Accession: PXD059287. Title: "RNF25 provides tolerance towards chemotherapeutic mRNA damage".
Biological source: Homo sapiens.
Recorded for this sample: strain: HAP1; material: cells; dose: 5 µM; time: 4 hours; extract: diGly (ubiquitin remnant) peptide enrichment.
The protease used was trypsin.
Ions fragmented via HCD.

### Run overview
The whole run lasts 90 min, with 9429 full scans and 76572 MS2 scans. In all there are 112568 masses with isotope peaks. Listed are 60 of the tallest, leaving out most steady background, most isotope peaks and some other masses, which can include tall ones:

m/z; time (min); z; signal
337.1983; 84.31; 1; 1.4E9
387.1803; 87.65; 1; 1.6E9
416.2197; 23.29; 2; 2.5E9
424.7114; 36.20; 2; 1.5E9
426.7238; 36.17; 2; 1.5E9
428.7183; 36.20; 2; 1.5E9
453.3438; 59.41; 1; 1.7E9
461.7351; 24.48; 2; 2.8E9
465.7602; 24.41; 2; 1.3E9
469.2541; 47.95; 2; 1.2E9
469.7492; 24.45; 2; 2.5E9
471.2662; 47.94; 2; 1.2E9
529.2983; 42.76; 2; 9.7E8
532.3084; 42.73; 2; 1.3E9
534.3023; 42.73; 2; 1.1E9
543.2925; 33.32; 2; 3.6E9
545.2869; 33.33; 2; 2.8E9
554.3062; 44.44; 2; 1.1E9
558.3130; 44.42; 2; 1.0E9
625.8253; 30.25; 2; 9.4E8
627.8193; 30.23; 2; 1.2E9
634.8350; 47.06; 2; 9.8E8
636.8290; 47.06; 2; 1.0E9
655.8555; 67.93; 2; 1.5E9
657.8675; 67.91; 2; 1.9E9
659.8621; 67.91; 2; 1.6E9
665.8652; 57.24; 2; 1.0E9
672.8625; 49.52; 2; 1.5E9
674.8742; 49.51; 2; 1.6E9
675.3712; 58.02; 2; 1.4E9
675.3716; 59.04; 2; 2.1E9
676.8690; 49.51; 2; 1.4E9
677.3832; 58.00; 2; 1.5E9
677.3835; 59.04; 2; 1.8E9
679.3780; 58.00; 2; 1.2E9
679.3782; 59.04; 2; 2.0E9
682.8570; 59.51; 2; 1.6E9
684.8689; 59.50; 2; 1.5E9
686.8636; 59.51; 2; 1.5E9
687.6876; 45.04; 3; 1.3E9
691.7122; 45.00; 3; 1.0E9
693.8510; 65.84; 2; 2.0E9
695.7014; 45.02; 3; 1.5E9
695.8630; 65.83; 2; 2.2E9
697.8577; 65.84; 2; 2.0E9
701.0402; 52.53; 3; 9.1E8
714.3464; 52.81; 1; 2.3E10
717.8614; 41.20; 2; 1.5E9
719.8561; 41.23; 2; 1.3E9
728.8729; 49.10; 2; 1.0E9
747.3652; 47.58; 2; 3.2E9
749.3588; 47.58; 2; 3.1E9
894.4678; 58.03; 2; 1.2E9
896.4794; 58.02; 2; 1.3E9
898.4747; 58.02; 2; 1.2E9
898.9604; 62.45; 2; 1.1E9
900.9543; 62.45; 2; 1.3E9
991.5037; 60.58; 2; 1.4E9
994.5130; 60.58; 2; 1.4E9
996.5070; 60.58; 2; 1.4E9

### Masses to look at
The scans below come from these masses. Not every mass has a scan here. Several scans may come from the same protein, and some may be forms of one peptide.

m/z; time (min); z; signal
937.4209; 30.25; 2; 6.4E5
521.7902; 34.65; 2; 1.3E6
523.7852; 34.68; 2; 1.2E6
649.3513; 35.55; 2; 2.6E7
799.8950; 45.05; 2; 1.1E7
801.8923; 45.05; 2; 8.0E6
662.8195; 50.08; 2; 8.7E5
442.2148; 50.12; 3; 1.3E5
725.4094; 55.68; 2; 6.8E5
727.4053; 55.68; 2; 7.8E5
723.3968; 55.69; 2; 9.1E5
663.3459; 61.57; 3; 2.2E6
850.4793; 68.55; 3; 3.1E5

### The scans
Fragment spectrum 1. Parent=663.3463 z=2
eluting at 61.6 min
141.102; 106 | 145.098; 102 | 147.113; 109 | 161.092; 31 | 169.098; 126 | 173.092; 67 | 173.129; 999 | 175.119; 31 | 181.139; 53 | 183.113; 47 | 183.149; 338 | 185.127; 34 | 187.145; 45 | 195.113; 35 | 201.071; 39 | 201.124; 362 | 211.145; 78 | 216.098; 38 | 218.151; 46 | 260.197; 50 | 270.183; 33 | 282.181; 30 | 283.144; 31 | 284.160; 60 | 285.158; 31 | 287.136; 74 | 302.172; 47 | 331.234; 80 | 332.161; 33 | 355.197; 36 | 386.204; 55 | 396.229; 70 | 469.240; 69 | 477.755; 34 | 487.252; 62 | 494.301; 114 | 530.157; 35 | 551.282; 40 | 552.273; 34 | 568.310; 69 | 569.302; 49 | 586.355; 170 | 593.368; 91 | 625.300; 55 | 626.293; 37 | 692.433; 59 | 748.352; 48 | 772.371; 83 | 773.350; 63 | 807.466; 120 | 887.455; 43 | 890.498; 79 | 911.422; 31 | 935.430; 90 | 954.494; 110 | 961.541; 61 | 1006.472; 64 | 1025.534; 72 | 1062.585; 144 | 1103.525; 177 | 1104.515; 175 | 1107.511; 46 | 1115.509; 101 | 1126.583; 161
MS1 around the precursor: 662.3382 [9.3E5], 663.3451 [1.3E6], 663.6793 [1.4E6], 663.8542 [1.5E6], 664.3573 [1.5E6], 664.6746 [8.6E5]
Match: unassigned
Some peaks fit a peptide that may have been co-isolated: TVTAM[+15.9949]DVVYALK, charge 2, m/z 663.86; its peaks: y1 147.113, b2 201.124, y2 260.197, b3 302.172, y3 331.234, y4 494.301, y5 593.368, y6 692.433, y7 807.466, y8 954.494, y9 1025.534, y10 1126.583

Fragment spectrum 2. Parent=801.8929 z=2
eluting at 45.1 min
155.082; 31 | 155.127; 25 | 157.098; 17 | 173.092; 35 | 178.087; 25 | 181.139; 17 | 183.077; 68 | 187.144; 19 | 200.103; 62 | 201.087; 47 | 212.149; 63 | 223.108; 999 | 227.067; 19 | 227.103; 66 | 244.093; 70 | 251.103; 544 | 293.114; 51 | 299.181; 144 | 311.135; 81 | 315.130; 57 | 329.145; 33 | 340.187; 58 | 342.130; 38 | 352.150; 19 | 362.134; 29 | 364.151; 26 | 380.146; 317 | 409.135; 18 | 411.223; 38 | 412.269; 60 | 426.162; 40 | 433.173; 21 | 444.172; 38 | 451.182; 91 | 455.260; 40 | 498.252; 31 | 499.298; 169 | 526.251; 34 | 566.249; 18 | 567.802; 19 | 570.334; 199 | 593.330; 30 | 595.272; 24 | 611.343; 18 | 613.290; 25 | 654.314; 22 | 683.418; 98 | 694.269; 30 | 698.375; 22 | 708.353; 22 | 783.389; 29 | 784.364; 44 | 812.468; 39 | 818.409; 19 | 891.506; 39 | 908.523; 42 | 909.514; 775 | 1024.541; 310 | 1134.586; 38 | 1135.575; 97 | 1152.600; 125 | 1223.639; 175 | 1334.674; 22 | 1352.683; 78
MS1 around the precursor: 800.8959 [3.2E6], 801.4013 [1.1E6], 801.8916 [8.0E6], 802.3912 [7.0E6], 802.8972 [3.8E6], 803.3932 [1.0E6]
Match: SYEAQDPEIASLSGK[+8.0142], 0.99
Protein: Protein C10 (C12orf57, Q99622)
Peak annotations:
y1 155.127
EA-CO internal 173.092
EA-H2O internal 183.077
AQ internal 200.103
EA internal 201.087
y2 212.149
a2 223.108
PE internal 227.103
QD internal 244.093
b2 251.103
YE internal 293.114
y3 299.181
EAQ-H2O internal 311.135
AQD internal 315.130
EAQ internal 329.145
PEI internal 340.187
DPE internal 342.130
a3 352.150
b3-H2O 362.134
YEA internal 364.151
b3 380.146
PEIA internal 411.223
y4 412.269
b4-H2O 433.173
EAQD internal 444.172
b4 451.182
y9 2+ 455.260
y5 499.298
y11-H2O 2+ 567.802
y6 570.334
PEIASL internal 611.343
y7 683.418
b6 694.269
y8 812.468
y9-H2O 891.506
y9 909.514
y10 1024.541
y11-H2O 1134.586
y11-NH3 1135.575
y11 1152.600
y12 1223.639
y13-H2O 1334.674
y13 1352.683

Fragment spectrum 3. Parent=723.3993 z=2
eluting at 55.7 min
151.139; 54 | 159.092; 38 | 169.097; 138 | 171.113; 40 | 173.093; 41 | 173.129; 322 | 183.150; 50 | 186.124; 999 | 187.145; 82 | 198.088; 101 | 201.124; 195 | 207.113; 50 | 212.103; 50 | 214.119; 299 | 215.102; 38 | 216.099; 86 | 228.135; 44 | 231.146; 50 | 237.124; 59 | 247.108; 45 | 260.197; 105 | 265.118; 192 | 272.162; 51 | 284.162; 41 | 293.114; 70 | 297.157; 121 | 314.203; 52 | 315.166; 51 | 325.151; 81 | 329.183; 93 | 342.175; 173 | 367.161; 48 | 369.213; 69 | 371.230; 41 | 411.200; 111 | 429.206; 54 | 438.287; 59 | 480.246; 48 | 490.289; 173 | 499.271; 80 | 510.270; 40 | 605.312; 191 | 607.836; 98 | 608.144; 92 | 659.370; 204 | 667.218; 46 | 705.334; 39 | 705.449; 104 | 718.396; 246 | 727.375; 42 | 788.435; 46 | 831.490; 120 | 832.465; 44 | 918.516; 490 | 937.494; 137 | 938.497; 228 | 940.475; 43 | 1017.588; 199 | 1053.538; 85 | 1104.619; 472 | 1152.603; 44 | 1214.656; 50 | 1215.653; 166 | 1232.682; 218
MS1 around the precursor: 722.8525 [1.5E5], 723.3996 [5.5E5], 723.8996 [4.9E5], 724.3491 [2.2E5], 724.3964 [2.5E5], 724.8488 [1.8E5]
Match: NVQSVSIIDTELK, 0.99
Protein: Pachytene checkpoint protein 2 homolog (TRIP13, Q15645)
Peak annotations:
SI-CO internal 173.129
a2 186.124
QS-H2O internal 198.088
SI internal 201.124
b2 214.119
QS internal 216.099
VQ internal 228.135
y2 260.197
VQS-H2O internal 297.157
VQS internal 315.166
b3-NH3 325.151
b3 342.175
y3-H2O 371.230
b4-H2O 411.200
b4 429.206
y4 490.289
b5-H2O 510.270
y5 605.312
y11-H2O 2+ 607.836
y6 718.396
y7 831.490
y8 918.516
b9-H2O 938.497
y9 1017.588
y10 1104.619
y11-H2O 1214.656
y11-NH3 1215.653
y11 1232.682

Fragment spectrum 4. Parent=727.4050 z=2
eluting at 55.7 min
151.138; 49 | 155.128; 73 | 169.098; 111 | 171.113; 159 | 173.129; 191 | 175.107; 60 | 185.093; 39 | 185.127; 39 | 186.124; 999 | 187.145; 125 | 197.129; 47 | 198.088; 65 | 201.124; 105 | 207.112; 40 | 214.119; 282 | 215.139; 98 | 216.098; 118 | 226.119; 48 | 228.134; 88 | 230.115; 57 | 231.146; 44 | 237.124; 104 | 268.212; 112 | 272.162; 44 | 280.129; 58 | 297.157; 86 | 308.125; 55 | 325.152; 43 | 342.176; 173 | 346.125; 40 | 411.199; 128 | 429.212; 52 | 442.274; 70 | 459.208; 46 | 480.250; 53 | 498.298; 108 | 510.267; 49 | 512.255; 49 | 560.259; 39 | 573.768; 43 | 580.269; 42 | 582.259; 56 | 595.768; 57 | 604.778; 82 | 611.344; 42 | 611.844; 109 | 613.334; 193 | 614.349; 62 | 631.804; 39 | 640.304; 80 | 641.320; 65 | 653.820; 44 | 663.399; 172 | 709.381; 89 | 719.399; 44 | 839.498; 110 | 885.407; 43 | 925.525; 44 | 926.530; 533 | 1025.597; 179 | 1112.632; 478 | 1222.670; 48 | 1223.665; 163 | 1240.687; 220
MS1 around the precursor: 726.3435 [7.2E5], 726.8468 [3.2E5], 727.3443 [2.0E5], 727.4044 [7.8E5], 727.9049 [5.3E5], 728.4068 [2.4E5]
Compared with scan 3, this peptide measures about 8.01 Da heavier. The peaks in common include that scan's b2, b3 and b4. Shifted by that mass: that scan's y2 to 268.212, y4 to 498.298, y5 to 613.334, y7 to 839.498, y8 to 926.530.
Match: NVQSVSIIDTELK[+8.0142], 0.99
Protein: Pachytene checkpoint protein 2 homolog (TRIP13, Q15645)
Peak annotations:
y1 155.128
SI-CO internal 173.129
a2 186.124
QS-H2O internal 198.088
SI internal 201.124
b2 214.119
QS internal 216.098
VQ internal 228.134
y2 268.212
b3-NH3 325.152
b3 342.176
DTE internal 346.125
b4-H2O 411.199
b4 429.212
IDTE internal 459.208
y4 498.298
b5-H2O 510.267
y11-H2O 2+ 611.844
y5 613.334
y6-NH3 709.381
y7 839.498
y8 926.530
y9 1025.597
y10 1112.632
y11-H2O 1222.670
y11-NH3 1223.665
y11 1240.687

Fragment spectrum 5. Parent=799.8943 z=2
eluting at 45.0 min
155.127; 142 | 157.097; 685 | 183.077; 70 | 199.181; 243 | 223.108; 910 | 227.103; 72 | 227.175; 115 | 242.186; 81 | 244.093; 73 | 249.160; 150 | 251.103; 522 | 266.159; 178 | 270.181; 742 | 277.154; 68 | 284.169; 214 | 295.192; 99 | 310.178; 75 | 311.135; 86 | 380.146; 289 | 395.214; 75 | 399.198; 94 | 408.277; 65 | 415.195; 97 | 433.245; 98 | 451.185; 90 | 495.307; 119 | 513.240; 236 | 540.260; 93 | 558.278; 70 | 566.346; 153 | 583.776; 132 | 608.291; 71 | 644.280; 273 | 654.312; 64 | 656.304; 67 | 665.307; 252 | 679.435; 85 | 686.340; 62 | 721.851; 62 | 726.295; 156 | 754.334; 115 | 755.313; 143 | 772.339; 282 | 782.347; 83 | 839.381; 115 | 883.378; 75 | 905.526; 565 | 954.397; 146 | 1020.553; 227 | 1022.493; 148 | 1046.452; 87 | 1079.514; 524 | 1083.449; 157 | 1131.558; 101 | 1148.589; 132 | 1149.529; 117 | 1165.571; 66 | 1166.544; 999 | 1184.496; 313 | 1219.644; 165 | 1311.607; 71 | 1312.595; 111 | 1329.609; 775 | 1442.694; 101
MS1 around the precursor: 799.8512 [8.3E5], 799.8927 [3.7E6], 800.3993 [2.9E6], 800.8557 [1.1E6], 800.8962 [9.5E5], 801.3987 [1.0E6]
Relative to scan 2, this peptide measures about 4.00 Da lighter. Shared peaks include that scan's b2, b3 and b4. Moved by the same mass: scan 2's y3 to 295.192, y4 to 408.277, y5 to 495.307, y6 to 566.346, y7 to 679.435.
Match: SYEAQDPEIASLSGK[+4.0251], 0.99
Protein: Protein C10 (C12orf57, Q99622)
Peak annotations:
a2 223.108
b2 251.103
y3 295.192
b3 380.146
y4 408.277
b4 451.185
y5 495.307
y6 566.346
y7 679.435
y9 905.526
y10 1020.553
y12 1219.644

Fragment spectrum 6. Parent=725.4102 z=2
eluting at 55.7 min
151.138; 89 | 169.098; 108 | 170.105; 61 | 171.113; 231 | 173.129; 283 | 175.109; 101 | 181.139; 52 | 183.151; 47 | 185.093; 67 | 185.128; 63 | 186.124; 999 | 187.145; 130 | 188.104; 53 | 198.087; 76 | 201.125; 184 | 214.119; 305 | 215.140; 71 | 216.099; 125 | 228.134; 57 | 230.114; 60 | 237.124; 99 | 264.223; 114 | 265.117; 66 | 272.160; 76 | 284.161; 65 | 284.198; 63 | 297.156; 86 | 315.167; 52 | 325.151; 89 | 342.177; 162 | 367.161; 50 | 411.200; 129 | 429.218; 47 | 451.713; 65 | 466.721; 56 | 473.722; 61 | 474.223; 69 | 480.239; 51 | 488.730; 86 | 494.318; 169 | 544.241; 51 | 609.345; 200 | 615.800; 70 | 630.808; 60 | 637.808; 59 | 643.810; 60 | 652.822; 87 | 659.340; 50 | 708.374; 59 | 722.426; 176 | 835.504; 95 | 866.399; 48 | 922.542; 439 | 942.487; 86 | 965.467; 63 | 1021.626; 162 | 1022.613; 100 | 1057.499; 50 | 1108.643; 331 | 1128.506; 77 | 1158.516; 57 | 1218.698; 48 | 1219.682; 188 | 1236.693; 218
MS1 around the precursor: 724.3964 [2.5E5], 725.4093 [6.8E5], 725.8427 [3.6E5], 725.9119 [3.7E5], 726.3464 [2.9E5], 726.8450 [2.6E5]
Compared with scan 3, this peptide measures about 4.02 Da heavier. Recurring here: scan 3's b2 and b3. Moved by the same mass: scan 3's y2 to 264.223, y4 to 494.318, y5 to 609.345, y6 to 722.426, y7 to 835.504.
Match: NVQSVSIIDTELK[+4.0251], 0.99
Protein: Pachytene checkpoint protein 2 homolog (TRIP13, Q15645)
Peak annotations:
y1 151.138
SI-CO internal 173.129
a2 186.124
QS-CO internal 188.104
QS-H2O internal 198.087
SI internal 201.125
b2 214.119
QS internal 216.099
VQ internal 228.134
y2 264.223
VQS-H2O internal 297.156
VQS internal 315.167
b3-NH3 325.151
b3 342.177
b4-H2O 411.200
y4 494.318
y5 609.345
y6 722.426
y7 835.504
y8 922.542
y9 1021.626
y10 1108.643
y11-H2O 1218.698
y11-NH3 1219.682
y11 1236.693

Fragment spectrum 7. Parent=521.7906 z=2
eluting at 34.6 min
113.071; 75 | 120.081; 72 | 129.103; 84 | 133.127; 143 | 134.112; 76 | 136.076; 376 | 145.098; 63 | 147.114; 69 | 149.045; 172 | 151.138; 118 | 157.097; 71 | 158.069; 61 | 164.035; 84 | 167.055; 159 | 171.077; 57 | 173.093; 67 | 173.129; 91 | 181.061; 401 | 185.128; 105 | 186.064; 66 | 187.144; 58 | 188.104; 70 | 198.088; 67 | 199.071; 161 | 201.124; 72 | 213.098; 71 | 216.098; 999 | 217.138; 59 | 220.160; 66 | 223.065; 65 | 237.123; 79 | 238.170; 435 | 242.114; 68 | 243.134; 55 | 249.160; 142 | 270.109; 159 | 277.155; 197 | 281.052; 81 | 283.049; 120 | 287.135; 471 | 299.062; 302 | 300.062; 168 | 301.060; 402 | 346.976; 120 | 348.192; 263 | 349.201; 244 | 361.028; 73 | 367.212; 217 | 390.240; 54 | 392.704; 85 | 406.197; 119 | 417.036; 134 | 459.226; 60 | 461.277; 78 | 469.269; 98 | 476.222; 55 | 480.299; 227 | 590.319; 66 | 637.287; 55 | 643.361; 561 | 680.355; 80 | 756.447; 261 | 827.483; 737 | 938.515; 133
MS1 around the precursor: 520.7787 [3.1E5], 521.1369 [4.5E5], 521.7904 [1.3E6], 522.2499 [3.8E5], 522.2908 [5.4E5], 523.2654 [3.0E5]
Match: SQAIYLESK[+4.0251], 0.99
Protein: Sin3 histone deacetylase corepressor complex component SDS3 (SUDS3, Q9H7L9)
Peak annotations:
y1-H2O 133.127
y1-NH3 134.112
imm. Y 136.076
y1 151.138
AI internal 185.128
a2 188.104
b2-H2O 198.088
b2-NH3 199.071
b2 216.098
y2-H2O 220.160
y2 238.170
LE internal 243.134
IY-CO internal 249.160
b3-NH3 270.109
IY internal 277.155
b3 287.135
AIY internal 348.192
y3-H2O 349.201
y3 367.212
IYL internal 390.240
YLE internal 406.197
AIYL internal 461.277
y8-H2O 2+ 469.269
y4 480.299
y5 643.361
y6 756.447
y7 827.483
y8-NH3 938.515

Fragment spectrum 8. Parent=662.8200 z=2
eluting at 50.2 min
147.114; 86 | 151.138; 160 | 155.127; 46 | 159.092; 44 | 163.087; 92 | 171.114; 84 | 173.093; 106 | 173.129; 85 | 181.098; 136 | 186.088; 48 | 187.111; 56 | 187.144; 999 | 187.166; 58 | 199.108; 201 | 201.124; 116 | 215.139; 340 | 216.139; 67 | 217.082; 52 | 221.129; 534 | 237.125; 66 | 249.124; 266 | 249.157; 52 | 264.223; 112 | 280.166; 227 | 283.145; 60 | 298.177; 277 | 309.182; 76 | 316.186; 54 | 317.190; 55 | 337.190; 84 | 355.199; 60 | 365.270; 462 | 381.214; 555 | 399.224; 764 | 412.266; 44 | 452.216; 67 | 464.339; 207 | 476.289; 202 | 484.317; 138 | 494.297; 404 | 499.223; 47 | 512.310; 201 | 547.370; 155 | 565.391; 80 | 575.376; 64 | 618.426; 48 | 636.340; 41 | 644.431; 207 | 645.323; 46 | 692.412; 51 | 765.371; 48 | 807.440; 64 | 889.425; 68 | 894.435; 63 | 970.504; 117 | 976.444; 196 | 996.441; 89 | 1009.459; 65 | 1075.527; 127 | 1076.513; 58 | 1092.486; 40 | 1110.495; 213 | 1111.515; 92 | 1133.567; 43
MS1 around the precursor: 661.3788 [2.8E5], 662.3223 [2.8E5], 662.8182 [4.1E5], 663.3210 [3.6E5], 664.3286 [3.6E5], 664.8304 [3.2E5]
Match: TLTDEELADW[+3.9949]K, 0.90
Protein: Signal transducer and activator of transcription 3 (STAT3, P40763)
Peak annotations:
y1 147.114
imm. W 159.092
a2 187.144
b2 215.139
b2 M+1 216.139
b3-H2O 298.177
b3 316.186
y2 337.190
y3 452.216
y5 636.340
y6 765.371
y7 894.435
y8 1009.459
y9-H2O 1092.486
y9 1110.495

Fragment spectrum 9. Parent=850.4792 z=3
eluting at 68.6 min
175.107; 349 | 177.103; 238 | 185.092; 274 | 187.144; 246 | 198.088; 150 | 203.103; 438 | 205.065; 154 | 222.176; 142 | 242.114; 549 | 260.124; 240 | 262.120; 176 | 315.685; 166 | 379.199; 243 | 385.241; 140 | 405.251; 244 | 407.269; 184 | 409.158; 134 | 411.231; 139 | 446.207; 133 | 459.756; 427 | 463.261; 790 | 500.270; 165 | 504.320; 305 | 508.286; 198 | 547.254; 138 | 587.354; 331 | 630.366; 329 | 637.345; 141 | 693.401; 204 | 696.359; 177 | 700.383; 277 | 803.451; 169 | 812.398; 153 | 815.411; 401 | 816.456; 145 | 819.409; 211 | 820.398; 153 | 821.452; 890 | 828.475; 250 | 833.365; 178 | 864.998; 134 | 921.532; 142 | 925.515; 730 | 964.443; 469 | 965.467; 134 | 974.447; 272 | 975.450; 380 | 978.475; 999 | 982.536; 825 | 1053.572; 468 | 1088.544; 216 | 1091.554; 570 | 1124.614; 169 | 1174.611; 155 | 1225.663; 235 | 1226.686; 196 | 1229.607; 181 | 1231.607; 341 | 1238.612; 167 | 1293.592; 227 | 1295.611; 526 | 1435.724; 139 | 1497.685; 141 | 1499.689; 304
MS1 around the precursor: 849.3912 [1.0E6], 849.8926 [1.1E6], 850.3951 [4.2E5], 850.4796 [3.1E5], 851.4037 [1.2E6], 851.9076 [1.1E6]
Match: TPPAAAALGAPPPLVTAAGPPTPPGPPR[+10.0083], 0.90
Protein: Fibrosin-1-like protein (FBRSL1, Q9HCM7)
Peak annotations:
y6 2+ 315.685
PPPL internal 405.251
PPLV internal 407.269
y9 2+ 463.261
PPPLV internal 504.320
y6 630.366
b8 693.401
b10-H2O 803.451
y17 2+ 816.456
b10 821.452
y8 828.475
y18 2+ 864.998
y9 925.515
y10 982.536
y11 1053.572
y12 1124.614
y13 1225.663

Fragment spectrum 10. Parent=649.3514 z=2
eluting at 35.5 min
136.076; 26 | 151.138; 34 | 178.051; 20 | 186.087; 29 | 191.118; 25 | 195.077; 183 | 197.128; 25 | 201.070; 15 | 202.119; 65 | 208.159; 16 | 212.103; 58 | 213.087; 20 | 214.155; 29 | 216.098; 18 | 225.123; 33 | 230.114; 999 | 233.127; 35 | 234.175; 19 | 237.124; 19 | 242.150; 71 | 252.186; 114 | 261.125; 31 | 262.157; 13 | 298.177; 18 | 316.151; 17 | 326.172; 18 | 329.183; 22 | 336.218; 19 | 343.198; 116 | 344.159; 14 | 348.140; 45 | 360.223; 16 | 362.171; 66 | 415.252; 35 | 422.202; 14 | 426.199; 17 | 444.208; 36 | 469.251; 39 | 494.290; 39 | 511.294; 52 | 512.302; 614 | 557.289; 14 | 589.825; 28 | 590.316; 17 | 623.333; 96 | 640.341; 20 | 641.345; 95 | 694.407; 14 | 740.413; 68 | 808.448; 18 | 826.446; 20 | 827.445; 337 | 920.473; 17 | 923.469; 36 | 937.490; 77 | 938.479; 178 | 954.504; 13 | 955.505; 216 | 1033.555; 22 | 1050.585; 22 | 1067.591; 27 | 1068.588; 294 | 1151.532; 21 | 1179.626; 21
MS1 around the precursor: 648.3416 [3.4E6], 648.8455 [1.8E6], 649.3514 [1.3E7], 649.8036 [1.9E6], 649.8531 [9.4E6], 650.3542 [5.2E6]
Match: TQIQSVEPYTK[+4.0251], 0.99
Protein: Signal transducer and activator of transcription 3 (STAT3, P40763)
Peak annotations:
imm. Y 136.076
y1 151.138
a2 202.119
b2-H2O 212.103
b2-NH3 213.087
QI-CO internal 214.155
QS internal 216.098
b2 230.114
PY-CO internal 233.127
y2-H2O 234.175
QI internal 242.150
y2 252.186
PY internal 261.125
SVE internal 316.151
b3-NH3 326.172
IQS internal 329.183
b3 343.198
PYT-H2O internal 344.159
PYT internal 362.171
y3 415.252
QSVE internal 444.208
y8-H2O 2+ 469.251
y4-H2O 494.290
y4 512.302
y10-H2O 2+ 589.825
y10-NH3 2+ 590.316
y5-H2O 623.333
prec-H2O 2+ 640.341
y5 641.345
y6 740.413
y7 827.445
y8-H2O 937.490
y8-NH3 938.479
y8 955.505
y9-H2O 1050.585
y9 1068.588
y10-NH3 1179.626

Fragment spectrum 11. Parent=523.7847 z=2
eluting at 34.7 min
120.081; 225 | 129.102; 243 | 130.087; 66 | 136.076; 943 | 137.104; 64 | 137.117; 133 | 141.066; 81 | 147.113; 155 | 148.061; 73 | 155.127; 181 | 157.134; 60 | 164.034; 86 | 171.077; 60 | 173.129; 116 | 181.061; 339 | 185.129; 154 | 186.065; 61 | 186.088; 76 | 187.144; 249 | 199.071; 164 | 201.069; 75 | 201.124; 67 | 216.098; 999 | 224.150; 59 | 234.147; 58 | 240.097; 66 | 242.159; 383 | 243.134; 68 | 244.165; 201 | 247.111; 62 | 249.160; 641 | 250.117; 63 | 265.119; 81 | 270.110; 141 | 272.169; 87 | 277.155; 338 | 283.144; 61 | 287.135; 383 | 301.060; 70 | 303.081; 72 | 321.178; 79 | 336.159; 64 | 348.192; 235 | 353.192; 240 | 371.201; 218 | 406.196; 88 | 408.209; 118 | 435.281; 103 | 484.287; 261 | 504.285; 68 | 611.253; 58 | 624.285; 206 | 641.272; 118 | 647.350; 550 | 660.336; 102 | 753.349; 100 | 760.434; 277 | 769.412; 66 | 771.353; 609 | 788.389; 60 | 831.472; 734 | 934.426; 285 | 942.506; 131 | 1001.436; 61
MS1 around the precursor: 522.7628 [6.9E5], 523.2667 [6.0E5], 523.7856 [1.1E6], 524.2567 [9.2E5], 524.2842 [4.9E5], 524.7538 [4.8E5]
Relative to scan 7, this peptide measures about 3.99 Da heavier. Shared peaks include scan 7's b2 and b3. Moved by the same mass: that scan's y1 to 155.127, y2 to 242.159, y3 to 371.201, y4 to 484.287, y5 to 647.350.
Match: SQAIYLESK[+8.0142], 0.99
Protein: Sin3 histone deacetylase corepressor complex component SDS3 (SUDS3, Q9H7L9)
Peak annotations:
imm. Y 136.076
y1-H2O 137.117
y1 155.127
AI-CO internal 157.134
AI internal 185.129
b2-NH3 199.071
b2 216.098
y2-H2O 224.150
y2 242.159
LE internal 243.134
IY-CO internal 249.160
b3-NH3 270.110
IY internal 277.155
b3 287.135
AIY internal 348.192
y3-H2O 353.192
y3 371.201
YLE internal 406.196
y4 484.287
y5 647.350
y6 760.434
b7-NH3 788.389
y7 831.472
y8-NH3 942.506

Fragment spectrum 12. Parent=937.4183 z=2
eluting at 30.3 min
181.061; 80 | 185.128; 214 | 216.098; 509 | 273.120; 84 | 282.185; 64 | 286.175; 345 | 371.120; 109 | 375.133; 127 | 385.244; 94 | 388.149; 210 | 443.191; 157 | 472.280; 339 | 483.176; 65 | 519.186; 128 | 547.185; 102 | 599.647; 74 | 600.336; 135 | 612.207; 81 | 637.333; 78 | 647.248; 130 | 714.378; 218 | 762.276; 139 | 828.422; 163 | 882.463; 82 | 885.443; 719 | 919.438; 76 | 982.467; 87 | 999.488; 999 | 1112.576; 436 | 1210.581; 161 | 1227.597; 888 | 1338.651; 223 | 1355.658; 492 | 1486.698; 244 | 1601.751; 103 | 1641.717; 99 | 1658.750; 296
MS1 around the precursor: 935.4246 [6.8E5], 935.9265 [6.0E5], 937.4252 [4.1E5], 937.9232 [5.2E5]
Match: SQGDMQDLNGNNQSVTR[+10.0083], 0.99
Protein: Signal transducer and activator of transcription 3 (STAT3, P40763)
Peak annotations:
y1 185.128
b2 216.098
b3 273.120
y2 286.175
b4-NH3 371.120
DMQ internal 375.133
y3 385.244
b4 388.149
y4 472.280
b5 519.186
y5 600.336
b6 647.248
y6 714.378
b7 762.276
y7 828.422
y8 885.443
y9-NH3 982.467
y9 999.488
y10 1112.576
y11-NH3 1210.581
y11 1227.597
y12 1355.658
y13 1486.698
y15-NH3 1641.717
y15 1658.750

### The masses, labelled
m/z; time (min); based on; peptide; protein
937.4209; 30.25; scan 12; SQGDMQDLNGNNQSVTR[+10.0083]; STAT3
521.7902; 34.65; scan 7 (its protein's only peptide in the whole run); SQAIYLESK[+4.0251]; SUDS3 (rests on one peptide)
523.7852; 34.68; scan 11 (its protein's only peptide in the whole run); SQAIYLESK[+8.0142]; SUDS3 (rests on one peptide)
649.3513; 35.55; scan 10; TQIQSVEPYTK[+4.0251]; STAT3
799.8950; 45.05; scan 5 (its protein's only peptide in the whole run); SYEAQDPEIASLSGK[+4.0251]; C12orf57 (rests on one peptide)
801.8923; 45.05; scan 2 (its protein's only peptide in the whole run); SYEAQDPEIASLSGK[+8.0142]; C12orf57 (rests on one peptide)
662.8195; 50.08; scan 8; TLTDEELADW[+3.9949]K; STAT3
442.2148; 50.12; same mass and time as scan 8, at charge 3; TLTDEELADW[+3.9949]K; STAT3
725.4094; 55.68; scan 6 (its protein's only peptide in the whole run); NVQSVSIIDTELK[+4.0251]; TRIP13 (rests on one peptide)
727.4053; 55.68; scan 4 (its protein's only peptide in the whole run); NVQSVSIIDTELK[+8.0142]; TRIP13 (rests on one peptide)
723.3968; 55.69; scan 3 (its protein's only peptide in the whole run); NVQSVSIIDTELK; TRIP13 (rests on one peptide)
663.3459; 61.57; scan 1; not assigned; -
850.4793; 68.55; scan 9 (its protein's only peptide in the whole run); TPPAAAALGAPPPLVTAAGPPTPPGPPR[+10.0083]; FBRSL1 (rests on one peptide)

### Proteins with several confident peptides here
- Scans 8, 10 and 12: 3 peptides of Signal transducer and activator of transcription 3 (STAT3, P40763). These scans cover residues 181-197, 234-244 and 632-642 of its 770 residues.